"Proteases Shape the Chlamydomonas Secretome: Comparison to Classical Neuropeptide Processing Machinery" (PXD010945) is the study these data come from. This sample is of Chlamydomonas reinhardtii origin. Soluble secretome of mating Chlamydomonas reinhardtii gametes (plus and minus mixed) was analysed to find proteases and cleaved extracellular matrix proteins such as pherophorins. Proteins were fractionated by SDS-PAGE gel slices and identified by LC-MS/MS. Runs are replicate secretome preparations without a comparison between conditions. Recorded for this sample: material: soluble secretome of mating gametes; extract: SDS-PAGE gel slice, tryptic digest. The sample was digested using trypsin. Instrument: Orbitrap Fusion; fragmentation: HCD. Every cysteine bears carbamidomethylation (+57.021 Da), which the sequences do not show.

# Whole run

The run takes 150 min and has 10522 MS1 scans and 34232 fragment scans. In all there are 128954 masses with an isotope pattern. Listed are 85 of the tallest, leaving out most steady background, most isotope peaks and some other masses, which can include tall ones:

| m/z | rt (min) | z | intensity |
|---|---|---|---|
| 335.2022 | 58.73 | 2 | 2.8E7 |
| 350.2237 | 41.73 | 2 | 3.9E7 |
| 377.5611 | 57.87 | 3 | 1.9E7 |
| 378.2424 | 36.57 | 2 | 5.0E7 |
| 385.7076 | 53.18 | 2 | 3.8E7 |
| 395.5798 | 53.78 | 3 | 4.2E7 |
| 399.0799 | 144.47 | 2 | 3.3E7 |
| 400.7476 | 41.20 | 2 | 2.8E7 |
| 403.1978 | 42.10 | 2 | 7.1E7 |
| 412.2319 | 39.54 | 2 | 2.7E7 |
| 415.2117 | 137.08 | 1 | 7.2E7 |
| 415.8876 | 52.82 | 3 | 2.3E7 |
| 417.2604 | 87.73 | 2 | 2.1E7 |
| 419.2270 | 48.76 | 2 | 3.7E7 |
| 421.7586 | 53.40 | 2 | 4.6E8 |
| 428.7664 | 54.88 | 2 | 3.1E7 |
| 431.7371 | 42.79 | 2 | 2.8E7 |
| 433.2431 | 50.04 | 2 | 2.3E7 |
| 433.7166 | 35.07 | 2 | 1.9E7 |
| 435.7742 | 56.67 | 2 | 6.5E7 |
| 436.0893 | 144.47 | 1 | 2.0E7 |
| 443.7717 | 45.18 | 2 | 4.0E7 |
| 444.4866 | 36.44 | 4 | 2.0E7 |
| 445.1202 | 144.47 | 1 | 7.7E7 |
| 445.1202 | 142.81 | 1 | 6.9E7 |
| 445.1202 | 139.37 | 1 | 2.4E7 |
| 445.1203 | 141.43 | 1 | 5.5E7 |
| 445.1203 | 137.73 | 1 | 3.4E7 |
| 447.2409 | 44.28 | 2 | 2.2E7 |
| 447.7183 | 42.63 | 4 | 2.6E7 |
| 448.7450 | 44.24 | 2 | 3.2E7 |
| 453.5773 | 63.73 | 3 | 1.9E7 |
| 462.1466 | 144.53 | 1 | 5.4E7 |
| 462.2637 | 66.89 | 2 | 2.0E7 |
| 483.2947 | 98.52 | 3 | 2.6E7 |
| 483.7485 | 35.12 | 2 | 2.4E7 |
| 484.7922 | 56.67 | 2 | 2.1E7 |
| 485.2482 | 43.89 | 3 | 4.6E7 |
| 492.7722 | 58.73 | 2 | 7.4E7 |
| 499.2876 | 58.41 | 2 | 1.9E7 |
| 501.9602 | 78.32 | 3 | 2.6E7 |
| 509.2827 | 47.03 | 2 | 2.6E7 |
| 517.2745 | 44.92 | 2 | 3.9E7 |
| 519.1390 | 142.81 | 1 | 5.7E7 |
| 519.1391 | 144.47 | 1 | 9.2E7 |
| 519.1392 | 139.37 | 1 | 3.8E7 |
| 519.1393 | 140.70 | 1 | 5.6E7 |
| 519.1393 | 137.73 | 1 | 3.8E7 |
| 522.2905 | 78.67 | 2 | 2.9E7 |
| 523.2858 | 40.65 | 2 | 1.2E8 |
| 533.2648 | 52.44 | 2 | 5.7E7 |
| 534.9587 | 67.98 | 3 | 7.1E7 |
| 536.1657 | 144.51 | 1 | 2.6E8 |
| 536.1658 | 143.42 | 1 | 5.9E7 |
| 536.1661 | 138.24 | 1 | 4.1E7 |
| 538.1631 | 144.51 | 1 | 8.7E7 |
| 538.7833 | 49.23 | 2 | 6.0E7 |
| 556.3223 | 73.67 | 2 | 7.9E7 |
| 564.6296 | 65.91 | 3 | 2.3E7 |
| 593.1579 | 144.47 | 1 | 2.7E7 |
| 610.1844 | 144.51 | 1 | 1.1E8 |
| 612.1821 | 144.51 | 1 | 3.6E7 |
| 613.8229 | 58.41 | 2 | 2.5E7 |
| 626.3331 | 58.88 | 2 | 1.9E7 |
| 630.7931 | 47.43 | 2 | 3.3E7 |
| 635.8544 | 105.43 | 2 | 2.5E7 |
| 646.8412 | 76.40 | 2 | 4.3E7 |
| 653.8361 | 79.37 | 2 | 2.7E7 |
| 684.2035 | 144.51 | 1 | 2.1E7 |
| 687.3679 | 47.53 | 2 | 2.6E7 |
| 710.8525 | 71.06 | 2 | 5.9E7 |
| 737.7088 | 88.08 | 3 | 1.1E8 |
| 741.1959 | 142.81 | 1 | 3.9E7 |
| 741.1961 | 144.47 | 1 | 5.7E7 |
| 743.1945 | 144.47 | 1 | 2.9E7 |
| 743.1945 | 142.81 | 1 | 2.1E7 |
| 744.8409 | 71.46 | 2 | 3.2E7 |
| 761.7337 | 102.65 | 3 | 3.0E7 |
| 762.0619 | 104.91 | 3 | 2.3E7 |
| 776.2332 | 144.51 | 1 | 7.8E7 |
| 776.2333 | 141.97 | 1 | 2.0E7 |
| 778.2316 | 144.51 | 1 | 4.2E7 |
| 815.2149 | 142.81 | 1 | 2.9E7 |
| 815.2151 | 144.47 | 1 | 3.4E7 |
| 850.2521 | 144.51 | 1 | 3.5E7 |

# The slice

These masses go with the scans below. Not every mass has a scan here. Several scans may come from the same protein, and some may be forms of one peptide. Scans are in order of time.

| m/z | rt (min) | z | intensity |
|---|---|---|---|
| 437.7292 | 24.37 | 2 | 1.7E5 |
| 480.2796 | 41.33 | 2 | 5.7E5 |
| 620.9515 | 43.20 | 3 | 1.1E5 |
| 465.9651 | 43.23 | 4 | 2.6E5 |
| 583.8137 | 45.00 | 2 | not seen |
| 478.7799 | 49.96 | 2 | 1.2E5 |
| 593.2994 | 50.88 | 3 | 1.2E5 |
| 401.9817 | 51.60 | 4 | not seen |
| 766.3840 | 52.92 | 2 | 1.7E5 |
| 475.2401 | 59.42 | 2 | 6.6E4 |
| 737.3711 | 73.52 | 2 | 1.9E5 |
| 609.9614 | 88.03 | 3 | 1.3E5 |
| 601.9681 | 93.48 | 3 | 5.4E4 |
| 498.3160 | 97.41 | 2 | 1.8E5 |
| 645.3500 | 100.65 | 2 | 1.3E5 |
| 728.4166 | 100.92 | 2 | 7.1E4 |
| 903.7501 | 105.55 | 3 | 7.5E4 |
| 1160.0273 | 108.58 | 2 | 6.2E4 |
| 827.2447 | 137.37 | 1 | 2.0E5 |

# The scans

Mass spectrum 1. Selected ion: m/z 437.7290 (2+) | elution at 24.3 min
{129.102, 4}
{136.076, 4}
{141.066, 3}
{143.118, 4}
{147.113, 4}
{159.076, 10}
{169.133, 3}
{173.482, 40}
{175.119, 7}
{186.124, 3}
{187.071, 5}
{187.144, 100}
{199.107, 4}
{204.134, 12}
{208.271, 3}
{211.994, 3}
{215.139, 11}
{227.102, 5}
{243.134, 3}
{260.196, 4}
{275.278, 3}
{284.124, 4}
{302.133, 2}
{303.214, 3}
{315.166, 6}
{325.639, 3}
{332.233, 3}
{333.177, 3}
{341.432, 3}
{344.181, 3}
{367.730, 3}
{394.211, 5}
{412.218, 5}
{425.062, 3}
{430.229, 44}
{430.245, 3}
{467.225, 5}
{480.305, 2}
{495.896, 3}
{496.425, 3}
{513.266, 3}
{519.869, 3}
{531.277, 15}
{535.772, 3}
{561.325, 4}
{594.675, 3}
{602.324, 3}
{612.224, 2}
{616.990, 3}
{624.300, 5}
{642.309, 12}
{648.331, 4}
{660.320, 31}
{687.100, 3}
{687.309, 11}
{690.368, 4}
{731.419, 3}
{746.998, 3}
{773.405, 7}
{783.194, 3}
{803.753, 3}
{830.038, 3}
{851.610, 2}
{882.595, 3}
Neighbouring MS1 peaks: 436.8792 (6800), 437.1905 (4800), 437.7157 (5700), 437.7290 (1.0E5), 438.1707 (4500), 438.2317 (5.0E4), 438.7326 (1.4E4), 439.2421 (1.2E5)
Proposed peptides: {"TLETPEGK": "near certain, 99%"}
Fragment annotation:
* 129.102 = y(1)-H2O
* 147.113 = y(1)
* 159.076 = EG-CO internal
* 186.124 = y(2)-H2O
* 187.071 = EG internal
* 187.144 = a(2)
* 199.107 = TP internal
* 204.134 = y(2)
* 215.139 = b(2)
* 227.102 = PE internal
* 243.134 = LE internal
* 284.124 = PEG internal
* 315.166 = y(3)-H2O
* 333.177 = y(3)
* 344.181 = b(3)
* 412.218 = y(4)-H2O
* 430.229 = y(4)
* 513.266 = y(5)-H2O
* 531.277 = y(5)
* 642.309 = y(6)-H2O
* 660.320 = y(6)
* 773.405 = y(7)

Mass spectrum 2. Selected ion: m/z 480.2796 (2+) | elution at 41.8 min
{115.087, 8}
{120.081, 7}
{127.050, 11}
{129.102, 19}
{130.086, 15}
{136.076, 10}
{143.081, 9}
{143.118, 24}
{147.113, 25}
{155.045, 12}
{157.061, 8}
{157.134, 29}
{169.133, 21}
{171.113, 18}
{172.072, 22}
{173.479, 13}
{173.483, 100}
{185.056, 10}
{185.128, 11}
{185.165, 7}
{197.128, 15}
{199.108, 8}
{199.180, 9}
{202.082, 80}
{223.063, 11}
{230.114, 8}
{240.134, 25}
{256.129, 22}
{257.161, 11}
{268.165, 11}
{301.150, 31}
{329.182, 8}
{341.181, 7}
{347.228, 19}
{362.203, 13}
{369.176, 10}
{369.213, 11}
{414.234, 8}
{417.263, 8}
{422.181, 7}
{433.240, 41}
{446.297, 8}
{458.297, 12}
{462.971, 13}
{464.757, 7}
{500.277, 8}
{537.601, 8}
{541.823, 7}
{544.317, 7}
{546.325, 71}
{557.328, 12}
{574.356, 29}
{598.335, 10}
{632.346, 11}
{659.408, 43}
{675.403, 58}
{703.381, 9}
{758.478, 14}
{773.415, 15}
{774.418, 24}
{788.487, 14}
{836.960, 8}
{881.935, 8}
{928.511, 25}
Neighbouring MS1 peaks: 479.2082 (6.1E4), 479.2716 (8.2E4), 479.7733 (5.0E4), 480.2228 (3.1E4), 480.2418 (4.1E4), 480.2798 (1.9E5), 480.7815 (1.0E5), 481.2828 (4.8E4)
Proposed peptides: {"GNITQVTVK": "near certain, 99%"}
Fragment annotation:
* 129.102 = y(1)-H2O
* 130.086 = y(1)-NH3
* 147.113 = y(1)
* 155.045 = b(2)-NH3
* 172.072 = b(2)
* 257.161 = a(3)
* 329.182 = NIT internal
* 347.228 = y(3)
* 369.176 = b(4)-NH3
* 446.297 = y(4)
* 557.328 = y(5)-NH3
* 574.356 = y(5)
* 675.403 = y(6)
* 788.487 = y(7)

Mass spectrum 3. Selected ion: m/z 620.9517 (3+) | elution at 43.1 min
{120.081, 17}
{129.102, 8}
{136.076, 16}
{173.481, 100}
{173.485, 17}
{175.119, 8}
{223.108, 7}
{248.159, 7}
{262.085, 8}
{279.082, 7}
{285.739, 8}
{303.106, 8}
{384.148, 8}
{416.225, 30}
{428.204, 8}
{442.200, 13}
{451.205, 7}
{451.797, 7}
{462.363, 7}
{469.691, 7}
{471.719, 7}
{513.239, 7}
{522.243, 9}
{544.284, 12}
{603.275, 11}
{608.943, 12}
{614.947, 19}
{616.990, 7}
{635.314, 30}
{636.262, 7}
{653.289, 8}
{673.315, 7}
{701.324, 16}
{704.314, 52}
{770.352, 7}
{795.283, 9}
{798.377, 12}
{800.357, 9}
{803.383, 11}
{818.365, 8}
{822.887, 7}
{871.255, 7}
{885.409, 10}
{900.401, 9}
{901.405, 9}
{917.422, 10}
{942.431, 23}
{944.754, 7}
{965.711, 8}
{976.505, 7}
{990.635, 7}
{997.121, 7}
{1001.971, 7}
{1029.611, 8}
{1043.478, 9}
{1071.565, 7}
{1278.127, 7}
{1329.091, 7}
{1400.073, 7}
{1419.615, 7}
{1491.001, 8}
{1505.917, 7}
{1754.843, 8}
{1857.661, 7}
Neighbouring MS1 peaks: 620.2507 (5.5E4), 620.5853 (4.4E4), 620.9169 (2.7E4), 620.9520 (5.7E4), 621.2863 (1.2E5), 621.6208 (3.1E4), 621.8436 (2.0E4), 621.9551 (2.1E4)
Proposed peptides: {"ESDKPNFTGSYYSHTK": "near certain, 99%"}
Fragment annotation:
* 120.081 = imm F
* 129.102 = y(1)-H2O
* 136.076 = imm Y
* 248.159 = y(2)
* 451.205 = b(8)-H2O++
* 471.719 = y(8)++
* 513.239 = y(9)-H2O++
* 522.243 = y(9)++
* 614.947 = precursor-H2O+++
* 635.314 = y(5)
* 653.289 = b(6)-H2O
* 701.324 = y(12)++
* 798.377 = y(6)
* 800.357 = b(7)-H2O
* 818.365 = b(7)
* 822.887 = y(14)++
* 885.409 = y(7)
* 901.405 = b(8)-H2O
* 942.431 = y(8)
* 1043.478 = y(9)
Probably co-isolated: M[Oxidation]MEQCVM[Oxidation]NVCQPGSR/3 at m/z 620.25, with y(1) 175.119, b(2) 279.082, y(4) 416.225, y(5) 544.284, y(6) 704.314, b(6) 795.283, y(7) 803.383, y(8) 917.422

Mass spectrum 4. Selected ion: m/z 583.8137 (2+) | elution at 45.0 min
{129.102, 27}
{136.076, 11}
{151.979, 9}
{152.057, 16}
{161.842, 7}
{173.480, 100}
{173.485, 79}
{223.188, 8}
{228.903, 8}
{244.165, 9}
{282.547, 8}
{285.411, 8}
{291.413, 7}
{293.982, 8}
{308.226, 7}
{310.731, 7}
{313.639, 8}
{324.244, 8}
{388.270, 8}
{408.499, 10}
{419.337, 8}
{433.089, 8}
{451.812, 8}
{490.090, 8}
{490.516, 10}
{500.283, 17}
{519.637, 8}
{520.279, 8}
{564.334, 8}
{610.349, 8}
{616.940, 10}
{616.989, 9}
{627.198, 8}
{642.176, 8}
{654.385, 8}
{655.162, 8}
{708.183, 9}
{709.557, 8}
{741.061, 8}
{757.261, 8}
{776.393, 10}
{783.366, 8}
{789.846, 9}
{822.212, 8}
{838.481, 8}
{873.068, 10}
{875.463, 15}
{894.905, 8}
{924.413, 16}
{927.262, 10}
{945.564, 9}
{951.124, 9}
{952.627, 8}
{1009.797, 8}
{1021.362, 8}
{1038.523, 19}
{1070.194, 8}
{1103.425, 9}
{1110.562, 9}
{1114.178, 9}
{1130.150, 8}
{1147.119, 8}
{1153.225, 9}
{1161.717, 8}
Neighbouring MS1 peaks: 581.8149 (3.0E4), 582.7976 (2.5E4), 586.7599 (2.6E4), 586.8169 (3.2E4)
Proposed peptides: {"KYVFEPNAAK": "very likely, 90%"}
Fragment annotation:
* 129.102 = y(1)-H2O
* 136.076 = imm Y
* 500.283 = y(5)
* 776.393 = y(7)
* 875.463 = y(8)
* 1038.523 = y(9)

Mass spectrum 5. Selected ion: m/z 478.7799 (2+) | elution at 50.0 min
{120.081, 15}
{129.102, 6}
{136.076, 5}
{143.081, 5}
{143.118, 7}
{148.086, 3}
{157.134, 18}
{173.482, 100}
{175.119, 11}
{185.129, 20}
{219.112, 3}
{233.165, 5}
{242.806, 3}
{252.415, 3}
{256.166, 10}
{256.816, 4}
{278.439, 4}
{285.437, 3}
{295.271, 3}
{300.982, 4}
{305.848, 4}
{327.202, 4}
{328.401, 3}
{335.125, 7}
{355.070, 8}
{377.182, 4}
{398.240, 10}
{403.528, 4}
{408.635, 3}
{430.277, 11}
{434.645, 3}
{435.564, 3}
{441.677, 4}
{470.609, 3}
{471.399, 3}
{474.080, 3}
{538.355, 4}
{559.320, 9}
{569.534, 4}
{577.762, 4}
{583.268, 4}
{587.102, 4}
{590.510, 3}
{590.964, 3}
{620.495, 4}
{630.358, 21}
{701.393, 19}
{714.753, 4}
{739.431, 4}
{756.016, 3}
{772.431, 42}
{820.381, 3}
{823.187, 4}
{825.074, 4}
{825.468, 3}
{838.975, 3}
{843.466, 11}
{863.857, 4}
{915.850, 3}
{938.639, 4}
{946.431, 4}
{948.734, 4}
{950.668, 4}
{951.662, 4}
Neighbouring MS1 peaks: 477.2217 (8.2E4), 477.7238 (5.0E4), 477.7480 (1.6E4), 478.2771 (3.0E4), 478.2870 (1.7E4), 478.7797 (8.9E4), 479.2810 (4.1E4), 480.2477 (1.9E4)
Proposed peptides: {"LAAAAEAALR": "near certain, 99%"}
Fragment annotation:
* 157.134 = a(2)
* 175.119 = y(1)
* 185.129 = b(2)
* 256.166 = b(3)
* 327.202 = b(4)
* 398.240 = b(5)
* 430.277 = y(4)
* 559.320 = y(5)
* 630.358 = y(6)
* 701.393 = y(7)
* 772.431 = y(8)
* 843.466 = y(9)

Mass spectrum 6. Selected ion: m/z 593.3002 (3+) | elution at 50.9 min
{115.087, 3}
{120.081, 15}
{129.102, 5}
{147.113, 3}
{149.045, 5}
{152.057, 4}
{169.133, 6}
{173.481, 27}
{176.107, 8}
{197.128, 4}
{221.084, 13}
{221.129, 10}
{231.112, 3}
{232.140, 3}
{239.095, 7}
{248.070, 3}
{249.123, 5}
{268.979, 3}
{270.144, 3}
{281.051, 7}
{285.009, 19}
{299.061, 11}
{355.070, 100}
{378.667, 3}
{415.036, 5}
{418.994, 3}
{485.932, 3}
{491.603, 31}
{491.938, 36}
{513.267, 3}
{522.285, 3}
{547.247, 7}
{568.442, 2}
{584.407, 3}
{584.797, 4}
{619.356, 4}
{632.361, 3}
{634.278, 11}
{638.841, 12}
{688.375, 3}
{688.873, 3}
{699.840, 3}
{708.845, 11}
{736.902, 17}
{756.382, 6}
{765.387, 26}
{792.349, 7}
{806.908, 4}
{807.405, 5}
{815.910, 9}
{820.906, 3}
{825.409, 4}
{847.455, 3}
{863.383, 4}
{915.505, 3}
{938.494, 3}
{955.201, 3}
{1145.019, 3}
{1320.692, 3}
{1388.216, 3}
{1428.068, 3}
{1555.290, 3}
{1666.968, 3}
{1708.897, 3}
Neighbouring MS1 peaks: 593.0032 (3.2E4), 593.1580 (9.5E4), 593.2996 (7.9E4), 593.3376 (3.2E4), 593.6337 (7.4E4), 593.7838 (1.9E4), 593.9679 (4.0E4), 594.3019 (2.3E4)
Proposed peptides: {"FTLTRPAGAAGTSGEEGR": "near certain, 99%"}
Fragment annotation:
* 120.081 = imm F
* 221.129 = a(2)
* 231.112 = b(2)-H2O
* 232.140 = y(2)
* 249.123 = b(2)
* 522.285 = b(11)++
* 547.247 = y(5)
* 619.356 = b(5)
* 634.278 = y(6)
* 699.840 = y(15)-H2O++
* 708.845 = y(15)++
* 756.382 = y(16)-H2O++
* 765.387 = y(16)++
* 792.349 = y(8)
* 806.908 = y(17)-H2O++
* 807.405 = y(17)-H2O++ isotope
* 815.910 = y(17)++
* 863.383 = y(9)
* 915.505 = b(9)

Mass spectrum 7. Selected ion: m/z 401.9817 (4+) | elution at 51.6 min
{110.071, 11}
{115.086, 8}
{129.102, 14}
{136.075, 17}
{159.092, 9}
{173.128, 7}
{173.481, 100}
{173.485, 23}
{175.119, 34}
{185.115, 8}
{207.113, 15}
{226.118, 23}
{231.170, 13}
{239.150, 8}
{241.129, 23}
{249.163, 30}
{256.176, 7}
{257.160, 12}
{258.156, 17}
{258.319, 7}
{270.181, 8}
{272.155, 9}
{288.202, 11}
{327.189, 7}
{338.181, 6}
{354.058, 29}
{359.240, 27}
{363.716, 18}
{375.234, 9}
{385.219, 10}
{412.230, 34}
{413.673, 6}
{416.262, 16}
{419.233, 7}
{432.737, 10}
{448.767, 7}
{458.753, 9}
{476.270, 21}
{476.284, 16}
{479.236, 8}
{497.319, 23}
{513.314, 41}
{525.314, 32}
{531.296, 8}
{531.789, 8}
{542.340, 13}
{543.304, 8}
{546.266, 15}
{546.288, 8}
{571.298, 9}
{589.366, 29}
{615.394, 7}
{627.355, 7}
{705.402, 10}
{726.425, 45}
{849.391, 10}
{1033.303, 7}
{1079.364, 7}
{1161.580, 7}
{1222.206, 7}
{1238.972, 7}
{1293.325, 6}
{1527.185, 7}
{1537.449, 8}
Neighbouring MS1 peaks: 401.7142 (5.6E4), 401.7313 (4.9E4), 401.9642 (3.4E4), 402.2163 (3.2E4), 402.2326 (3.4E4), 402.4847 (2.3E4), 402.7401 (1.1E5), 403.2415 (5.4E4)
Proposed peptides: {"TRPGLQPQHLTSLR selected as M+1": "near certain, 99%"}
Fragment annotation:
* 110.071 = imm H
* 175.119 = y(1)
* 241.129 = b(2)-NH3
* 258.156 = b(2)
* 288.202 = y(2)
* 327.189 = b(6)++
* 338.181 = b(3)-NH3
* 363.716 = y(6)++
* 375.234 = y(3)
* 412.230 = b(4)
* 419.233 = y(7)-NH3++
* 476.270 = y(8)++
* 476.284 = y(4)
* 497.319 = a(5)
* 525.314 = b(5)
* 531.296 = y(9)-H2O++
* 531.789 = y(9)-NH3++
* 589.366 = y(5)
* 726.425 = y(6)

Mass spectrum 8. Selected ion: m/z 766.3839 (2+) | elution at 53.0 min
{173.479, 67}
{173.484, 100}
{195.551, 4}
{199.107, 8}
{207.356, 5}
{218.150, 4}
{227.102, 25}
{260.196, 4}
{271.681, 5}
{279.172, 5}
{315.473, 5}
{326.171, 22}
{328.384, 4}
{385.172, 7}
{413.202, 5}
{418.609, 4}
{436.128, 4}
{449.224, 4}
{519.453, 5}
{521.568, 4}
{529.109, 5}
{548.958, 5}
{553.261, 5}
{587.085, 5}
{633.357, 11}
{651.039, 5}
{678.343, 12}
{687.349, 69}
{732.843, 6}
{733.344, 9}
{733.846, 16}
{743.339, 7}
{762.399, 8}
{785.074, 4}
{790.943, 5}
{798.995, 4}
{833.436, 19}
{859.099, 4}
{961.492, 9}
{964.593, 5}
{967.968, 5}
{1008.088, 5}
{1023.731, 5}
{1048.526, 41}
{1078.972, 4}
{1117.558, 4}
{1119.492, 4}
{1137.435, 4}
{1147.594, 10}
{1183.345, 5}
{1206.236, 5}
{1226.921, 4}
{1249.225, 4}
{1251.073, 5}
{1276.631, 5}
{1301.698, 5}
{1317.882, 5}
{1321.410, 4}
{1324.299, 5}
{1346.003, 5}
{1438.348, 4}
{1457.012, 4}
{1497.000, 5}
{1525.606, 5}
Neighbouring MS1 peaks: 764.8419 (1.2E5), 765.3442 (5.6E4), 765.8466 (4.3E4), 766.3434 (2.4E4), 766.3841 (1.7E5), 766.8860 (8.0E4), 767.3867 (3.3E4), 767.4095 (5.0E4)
Proposed peptides: {"SAPEVSQAESSAGALK": "near certain, 99%"}
Fragment annotation:
* 260.196 = y(2)
* 326.171 = PEV internal
* 385.172 = b(4)
* 413.202 = PEVS internal
* 553.261 = b(6)-H2O
* 633.357 = y(7)
* 678.343 = y(14)-H2O++
* 687.349 = y(14)++
* 762.399 = y(8)
* 833.436 = y(9)
* 961.492 = y(10)
* 1048.526 = y(11)
* 1147.594 = y(12)
* 1276.631 = y(13)

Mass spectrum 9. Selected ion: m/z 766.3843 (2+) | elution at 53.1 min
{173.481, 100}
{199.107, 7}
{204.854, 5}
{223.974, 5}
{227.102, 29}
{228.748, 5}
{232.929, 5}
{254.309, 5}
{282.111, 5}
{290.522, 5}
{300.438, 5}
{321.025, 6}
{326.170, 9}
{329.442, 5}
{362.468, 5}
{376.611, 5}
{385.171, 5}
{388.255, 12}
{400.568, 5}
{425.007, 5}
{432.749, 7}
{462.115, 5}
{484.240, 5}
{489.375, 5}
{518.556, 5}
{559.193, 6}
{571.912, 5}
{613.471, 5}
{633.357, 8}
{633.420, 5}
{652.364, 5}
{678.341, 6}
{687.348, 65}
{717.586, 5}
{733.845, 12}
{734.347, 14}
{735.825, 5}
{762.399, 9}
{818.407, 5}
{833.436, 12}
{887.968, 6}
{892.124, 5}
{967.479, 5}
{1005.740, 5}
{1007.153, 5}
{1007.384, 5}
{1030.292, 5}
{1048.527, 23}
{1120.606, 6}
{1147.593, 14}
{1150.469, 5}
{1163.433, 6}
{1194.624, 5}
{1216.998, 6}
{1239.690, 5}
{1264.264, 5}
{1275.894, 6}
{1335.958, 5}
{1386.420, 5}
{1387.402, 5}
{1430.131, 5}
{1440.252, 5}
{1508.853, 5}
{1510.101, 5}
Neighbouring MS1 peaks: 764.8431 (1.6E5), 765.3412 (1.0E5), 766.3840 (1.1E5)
The same precursor as scan 8 and at about the same time. Shared peaks include scan 8's b(4), y(7), y(8), y(9), y(11), y(12) and y(14)++.
Proposed peptides: {"SAPEVSQAESSAGALK": "very likely, 90%"}
Fragment annotation:
* 326.170 = PEV internal
* 385.171 = b(4)
* 388.255 = y(4)
* 484.240 = b(5)
* 633.357 = y(7)
* 678.341 = y(14)-H2O++
* 687.348 = y(14)++
* 762.399 = y(8)
* 833.436 = y(9)
* 1048.527 = y(11)
* 1147.593 = y(12)

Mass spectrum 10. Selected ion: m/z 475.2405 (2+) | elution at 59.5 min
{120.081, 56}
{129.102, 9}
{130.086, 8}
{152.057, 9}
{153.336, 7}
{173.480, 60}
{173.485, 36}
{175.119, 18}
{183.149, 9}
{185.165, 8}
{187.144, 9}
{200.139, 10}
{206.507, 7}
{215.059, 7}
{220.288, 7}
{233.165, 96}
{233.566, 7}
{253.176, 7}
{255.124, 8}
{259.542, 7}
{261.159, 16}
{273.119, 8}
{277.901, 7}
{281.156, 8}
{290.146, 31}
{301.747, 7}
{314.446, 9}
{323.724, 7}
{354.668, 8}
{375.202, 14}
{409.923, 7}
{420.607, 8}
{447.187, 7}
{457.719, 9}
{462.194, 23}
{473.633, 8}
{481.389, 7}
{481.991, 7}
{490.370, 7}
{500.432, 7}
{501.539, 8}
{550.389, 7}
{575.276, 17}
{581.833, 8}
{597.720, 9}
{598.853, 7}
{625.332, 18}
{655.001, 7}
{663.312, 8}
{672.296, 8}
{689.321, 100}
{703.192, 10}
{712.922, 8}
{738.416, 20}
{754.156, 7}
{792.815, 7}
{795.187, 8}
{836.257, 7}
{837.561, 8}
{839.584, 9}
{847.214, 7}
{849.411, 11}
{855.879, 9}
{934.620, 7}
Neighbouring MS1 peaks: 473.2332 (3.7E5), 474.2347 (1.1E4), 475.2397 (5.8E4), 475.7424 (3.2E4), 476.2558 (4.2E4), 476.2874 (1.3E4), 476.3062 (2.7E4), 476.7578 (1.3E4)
Proposed peptides: {"FINLGDDR": "near certain, 99%"}
Fragment annotation:
* 120.081 = imm F
* 175.119 = y(1)
* 233.165 = a(2)
* 261.159 = b(2)
* 273.119 = y(2)-NH3
* 290.146 = y(2)
* 375.202 = b(3)
* 462.194 = y(4)
* 575.276 = y(5)
* 672.296 = y(6)-NH3
* 689.321 = y(6)

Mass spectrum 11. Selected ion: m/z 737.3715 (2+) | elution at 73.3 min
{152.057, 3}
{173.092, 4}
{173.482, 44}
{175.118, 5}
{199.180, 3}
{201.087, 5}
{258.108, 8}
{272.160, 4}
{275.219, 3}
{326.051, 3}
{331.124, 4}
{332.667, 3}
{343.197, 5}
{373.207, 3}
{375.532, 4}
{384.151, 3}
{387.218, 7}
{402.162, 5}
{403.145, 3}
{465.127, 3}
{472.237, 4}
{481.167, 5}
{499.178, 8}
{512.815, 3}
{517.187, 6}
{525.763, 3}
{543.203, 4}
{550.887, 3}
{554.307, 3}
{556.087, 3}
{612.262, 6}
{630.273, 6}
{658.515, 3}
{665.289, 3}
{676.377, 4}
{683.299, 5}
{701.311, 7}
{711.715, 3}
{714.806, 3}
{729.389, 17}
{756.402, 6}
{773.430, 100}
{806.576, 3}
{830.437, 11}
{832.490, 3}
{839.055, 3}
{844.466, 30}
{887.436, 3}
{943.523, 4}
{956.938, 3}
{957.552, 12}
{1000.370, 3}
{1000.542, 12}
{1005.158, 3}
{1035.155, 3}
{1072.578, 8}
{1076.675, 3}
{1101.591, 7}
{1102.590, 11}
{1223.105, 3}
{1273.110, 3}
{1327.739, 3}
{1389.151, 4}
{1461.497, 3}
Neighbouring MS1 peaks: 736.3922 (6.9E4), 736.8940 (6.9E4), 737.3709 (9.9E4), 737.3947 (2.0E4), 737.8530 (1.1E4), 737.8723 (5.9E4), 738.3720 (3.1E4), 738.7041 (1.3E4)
Proposed peptides: {"GGTDADLAPPAGYLR": "near certain, 99%"}
Fragment annotation:
* 175.118 = y(1)
* 331.124 = b(4)
* 384.151 = b(5)-H2O
* 387.218 = y(7)++
* 402.162 = b(5)
* 403.145 = TDAD internal
* 499.178 = b(6)-H2O
* 517.187 = b(6)
* 612.262 = b(7)-H2O
* 630.273 = b(7)
* 676.377 = y(6)
* 683.299 = b(8)-H2O
* 701.311 = b(8)
* 756.402 = y(7)-NH3
* 773.430 = y(7)
* 844.466 = y(8)
* 957.552 = y(9)
* 1072.578 = y(10)

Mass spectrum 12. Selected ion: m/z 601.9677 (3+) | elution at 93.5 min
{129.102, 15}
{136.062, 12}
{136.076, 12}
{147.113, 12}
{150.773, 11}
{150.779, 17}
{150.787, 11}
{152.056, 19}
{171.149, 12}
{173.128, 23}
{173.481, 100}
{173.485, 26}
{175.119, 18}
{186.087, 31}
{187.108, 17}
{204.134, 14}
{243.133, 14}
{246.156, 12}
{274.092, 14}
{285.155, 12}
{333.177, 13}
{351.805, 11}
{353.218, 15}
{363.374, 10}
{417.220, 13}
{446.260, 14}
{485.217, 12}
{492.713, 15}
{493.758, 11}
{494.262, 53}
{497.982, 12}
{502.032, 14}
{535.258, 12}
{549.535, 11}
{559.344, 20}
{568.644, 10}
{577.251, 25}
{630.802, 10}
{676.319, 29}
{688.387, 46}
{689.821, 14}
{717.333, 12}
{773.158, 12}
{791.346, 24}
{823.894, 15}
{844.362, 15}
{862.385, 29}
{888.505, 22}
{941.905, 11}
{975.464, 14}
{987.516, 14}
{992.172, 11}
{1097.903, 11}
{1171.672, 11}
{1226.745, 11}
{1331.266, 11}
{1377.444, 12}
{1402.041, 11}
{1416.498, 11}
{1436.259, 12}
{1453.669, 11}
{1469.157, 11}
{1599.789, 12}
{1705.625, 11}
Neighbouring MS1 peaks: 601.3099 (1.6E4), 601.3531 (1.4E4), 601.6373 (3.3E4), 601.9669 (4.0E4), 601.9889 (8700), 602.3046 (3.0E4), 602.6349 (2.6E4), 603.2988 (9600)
Proposed peptides: {"ANVIGCLTLADVCNQR": "near certain, 99%"}
Fragment annotation:
* 175.119 = y(1)
* 186.087 = b(2)
* 285.155 = b(3)
* 417.220 = y(3)
* 577.251 = y(4)
* 676.319 = y(5)
* 791.346 = y(6)
* 862.385 = y(7)
* 975.464 = y(8)

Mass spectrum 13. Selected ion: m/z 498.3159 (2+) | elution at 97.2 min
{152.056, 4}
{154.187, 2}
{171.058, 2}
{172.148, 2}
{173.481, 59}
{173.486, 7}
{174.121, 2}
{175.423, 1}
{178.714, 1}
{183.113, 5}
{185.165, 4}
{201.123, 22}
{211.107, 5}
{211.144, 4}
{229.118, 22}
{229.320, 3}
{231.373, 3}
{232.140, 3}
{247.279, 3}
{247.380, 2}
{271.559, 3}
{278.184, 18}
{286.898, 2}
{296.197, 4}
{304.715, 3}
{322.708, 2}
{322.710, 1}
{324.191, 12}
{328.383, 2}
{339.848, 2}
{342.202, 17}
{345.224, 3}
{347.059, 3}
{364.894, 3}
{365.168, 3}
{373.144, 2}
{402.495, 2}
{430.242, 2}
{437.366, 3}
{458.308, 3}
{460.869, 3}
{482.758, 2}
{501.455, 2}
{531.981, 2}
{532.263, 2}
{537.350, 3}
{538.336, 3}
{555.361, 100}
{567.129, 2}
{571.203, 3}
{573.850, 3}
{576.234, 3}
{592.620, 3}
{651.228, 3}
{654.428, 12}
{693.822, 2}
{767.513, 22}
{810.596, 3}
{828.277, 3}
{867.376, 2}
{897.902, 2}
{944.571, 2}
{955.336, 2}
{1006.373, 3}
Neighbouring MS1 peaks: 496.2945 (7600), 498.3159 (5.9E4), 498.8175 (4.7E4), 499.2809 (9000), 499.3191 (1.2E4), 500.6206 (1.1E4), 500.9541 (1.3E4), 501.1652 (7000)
Proposed peptides: {"EVLVPLLGR": "near certain, 99%"}
Fragment annotation:
* 201.123 = a(2)
* 211.107 = b(2)-H2O
* 211.144 = PL internal
* 229.118 = b(2)
* 232.140 = y(2)
* 278.184 = y(5)++
* 324.191 = b(3)-H2O
* 342.202 = b(3)
* 345.224 = y(3)
* 458.308 = y(4)
* 538.336 = y(5)-NH3
* 555.361 = y(5)
* 654.428 = y(6)
* 767.513 = y(7)

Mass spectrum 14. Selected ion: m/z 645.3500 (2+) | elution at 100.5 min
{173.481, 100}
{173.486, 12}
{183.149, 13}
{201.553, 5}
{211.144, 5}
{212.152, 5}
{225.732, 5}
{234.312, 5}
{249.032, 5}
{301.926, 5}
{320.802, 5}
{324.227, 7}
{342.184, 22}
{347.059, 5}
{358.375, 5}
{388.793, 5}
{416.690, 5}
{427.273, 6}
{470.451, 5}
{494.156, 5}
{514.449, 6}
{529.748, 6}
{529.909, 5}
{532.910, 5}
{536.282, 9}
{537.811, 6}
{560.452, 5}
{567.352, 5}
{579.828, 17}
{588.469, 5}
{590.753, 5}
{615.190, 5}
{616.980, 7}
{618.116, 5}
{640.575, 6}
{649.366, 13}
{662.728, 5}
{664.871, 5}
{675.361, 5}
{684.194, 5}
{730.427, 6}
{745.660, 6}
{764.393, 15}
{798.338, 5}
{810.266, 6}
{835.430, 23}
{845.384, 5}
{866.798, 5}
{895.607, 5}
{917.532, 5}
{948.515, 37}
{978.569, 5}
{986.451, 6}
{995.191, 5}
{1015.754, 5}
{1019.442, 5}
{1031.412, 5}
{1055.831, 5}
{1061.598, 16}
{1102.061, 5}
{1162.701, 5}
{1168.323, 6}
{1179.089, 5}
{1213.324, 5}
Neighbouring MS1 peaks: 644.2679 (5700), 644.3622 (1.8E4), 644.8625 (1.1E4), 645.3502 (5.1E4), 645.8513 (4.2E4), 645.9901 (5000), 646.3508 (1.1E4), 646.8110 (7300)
Proposed peptides: {"MPIIADLTYPR": "near certain, 99%"}
Fragment annotation:
* 324.227 = PII internal
* 342.184 = b(3)
* 536.282 = y(4)
* 579.828 = y(10)++
* 649.366 = y(5)
* 764.393 = y(6)
* 835.430 = y(7)
* 948.515 = y(8)
* 1061.598 = y(9)

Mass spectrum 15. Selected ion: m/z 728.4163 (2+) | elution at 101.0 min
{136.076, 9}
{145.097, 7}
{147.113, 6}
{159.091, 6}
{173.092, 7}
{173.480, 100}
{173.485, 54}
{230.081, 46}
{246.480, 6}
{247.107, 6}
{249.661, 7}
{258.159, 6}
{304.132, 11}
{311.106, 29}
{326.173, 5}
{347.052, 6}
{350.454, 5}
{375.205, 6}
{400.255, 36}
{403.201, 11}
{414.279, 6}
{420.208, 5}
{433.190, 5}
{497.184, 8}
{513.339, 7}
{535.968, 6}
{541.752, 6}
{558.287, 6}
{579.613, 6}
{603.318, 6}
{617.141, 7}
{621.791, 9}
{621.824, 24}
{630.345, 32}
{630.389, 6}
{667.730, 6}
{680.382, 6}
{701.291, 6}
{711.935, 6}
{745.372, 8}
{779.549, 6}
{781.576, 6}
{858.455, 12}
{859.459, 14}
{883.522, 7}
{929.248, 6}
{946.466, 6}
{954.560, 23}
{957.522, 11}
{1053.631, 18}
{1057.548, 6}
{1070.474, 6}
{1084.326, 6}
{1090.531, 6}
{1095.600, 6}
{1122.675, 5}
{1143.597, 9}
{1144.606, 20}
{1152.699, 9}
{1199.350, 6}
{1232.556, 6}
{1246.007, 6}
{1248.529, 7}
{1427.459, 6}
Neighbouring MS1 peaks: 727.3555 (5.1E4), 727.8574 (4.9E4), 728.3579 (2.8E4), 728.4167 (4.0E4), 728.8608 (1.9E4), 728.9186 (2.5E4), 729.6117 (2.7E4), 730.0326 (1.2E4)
Proposed peptides: {"TAMVVAEQLLPGVK": "near certain, 99%"}
Fragment annotation:
* 145.097 = a(2)
* 147.113 = y(1)
* 173.092 = b(2)
* 304.132 = b(3)
* 375.205 = a(4)
* 400.255 = y(4)
* 403.201 = b(4)
* 513.339 = y(5)
* 883.522 = y(8)
* 954.560 = y(9)
* 1053.631 = y(10)
* 1152.699 = y(11)
Probably co-isolated: YM[Oxidation]WVLDPIDGTK/2 at m/z 727.36, with b(2) 311.106, y(4) 420.208, b(3) 497.184, y(6) 630.345, y(7) 745.372, y(8) 858.455, y(9) 957.522, y(10) 1143.597

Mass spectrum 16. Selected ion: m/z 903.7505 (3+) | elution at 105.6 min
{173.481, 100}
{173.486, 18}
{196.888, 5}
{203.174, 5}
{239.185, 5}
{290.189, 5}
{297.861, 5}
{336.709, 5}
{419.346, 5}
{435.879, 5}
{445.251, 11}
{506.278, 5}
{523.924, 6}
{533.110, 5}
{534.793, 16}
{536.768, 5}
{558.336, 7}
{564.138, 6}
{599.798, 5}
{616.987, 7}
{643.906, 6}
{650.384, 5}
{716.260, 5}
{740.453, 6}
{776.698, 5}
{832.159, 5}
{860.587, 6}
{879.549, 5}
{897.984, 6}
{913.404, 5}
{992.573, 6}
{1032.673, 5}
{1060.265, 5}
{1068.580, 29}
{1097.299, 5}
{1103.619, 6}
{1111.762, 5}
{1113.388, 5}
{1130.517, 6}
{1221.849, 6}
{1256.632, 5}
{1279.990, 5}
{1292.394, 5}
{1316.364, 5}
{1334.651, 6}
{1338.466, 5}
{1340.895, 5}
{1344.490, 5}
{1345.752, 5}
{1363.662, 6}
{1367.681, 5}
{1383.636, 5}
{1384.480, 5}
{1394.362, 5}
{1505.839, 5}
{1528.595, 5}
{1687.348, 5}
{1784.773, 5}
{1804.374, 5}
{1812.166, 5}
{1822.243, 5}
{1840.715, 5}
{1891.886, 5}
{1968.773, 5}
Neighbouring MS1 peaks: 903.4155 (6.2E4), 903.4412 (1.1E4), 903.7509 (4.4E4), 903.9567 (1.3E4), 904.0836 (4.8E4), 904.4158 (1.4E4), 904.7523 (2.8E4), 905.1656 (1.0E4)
Proposed peptides: {"GSDTCELVFENCEVPAENVLGGVGR selected as M+1": "toss-up, 60%"}
Fragment annotation:
* 445.251 = y(5)
* 534.793 = y(11)++
* 558.336 = y(6)
* 1068.580 = y(11)

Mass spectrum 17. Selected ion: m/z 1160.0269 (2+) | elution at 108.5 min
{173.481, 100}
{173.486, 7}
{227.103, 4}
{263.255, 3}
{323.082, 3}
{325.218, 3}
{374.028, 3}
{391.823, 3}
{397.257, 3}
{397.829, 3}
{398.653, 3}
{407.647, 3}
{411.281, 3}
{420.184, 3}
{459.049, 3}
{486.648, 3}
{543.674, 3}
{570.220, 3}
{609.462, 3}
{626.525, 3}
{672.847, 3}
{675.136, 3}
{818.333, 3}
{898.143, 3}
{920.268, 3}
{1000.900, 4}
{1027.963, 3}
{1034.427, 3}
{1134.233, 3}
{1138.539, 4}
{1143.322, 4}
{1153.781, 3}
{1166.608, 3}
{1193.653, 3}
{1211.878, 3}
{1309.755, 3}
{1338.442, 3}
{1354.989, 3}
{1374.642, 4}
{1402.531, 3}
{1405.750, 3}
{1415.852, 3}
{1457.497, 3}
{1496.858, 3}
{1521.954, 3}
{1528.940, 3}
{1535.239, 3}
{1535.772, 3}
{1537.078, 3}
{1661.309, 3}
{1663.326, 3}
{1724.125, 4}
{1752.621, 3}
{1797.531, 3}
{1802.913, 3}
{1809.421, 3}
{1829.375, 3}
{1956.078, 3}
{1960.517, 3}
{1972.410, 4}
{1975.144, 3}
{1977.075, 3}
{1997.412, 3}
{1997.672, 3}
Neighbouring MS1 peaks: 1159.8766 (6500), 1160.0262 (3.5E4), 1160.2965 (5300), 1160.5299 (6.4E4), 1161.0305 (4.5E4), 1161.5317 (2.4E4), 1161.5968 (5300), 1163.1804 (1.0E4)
Proposed peptides: {"EYIDPEFTWSNFSVEEQAK": "toss-up, 60%"}
Fragment annotation:
* 1138.539 = y(10)

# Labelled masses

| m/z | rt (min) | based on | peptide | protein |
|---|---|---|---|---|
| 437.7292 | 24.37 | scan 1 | TLETPEGK | RNA 3'-terminal-phosphate cyclase (ATP) (A0A2K3E872) |
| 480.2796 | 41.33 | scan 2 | GNITQVTVK | RNA 3'-terminal-phosphate cyclase (ATP) (A0A2K3E872) |
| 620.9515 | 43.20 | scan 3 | ESDKPNFTGSYYSHTK | EZY22 |
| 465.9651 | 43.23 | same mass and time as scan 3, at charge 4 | ESDKPNFTGSYYSHTK | EZY22 |
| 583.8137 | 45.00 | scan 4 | KYVFEPNAAK | EZY22 |
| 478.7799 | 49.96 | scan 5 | LAAAAEAALR | RNA 3'-terminal-phosphate cyclase (ATP) (A0A2K3E872) |
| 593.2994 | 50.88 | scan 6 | FTLTRPAGAAGTSGEEGR | RNA 3'-terminal-phosphate cyclase (ATP) (A0A2K3E872) |
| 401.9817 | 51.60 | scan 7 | TRPGLQPQHLTSLR selected as M+1 | RNA 3'-terminal-phosphate cyclase (ATP) (A0A2K3E872) |
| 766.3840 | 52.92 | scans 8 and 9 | SAPEVSQAESSAGALK | Isovaleryl-CoA dehydrogenase, mitochondrial (A8IPE0) |
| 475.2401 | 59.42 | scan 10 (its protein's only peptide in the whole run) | FINLGDDR | Guanine deaminase (A0A2K3DVB1) (rests on one peptide) |
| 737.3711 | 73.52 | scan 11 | GGTDADLAPPAGYLR | RNA 3'-terminal-phosphate cyclase (ATP) (A0A2K3E872) |
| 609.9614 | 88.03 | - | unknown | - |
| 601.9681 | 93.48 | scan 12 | ANVIGCLTLADVCNQR | EZY22 |
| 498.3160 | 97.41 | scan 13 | EVLVPLLGR | RNA 3'-terminal-phosphate cyclase (ATP) (A0A2K3E872) |
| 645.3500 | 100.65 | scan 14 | MPIIADLTYPR | EZY22 |
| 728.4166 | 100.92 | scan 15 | TAMVVAEQLLPGVK | RNA 3'-terminal-phosphate cyclase (ATP) (A0A2K3E872) |
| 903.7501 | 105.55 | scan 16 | GSDTCELVFENCEVPAENVLGGVGR selected as M+1 (uncertain) | Isovaleryl-CoA dehydrogenase, mitochondrial (A8IPE0), if the peptide is right |
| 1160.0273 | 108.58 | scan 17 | EYIDPEFTWSNFSVEEQAK (uncertain) | EZY22, if the peptide is right |
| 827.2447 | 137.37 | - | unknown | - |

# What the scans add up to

- Scans 1, 2, 5, 6, 7, 11, 13 and 15: 8 peptides of RNA 3'-terminal-phosphate cyclase (ATP) (CHLRE_01g053288v5, A0A2K3E872). These scans cover residues 44-57, 150-173, 221-229, 244-253, 365-396 and 439-446 of its 453 residues.
- Scans 3, 4, 12 and 14: 4 peptides of NAD-dependent epimerase/dehydratase (EZY22, A2PZD2). These scans cover residues 88-103, 132-147, 167-177 and 287-296 of its 310 residues. Scan 17 may belong here too.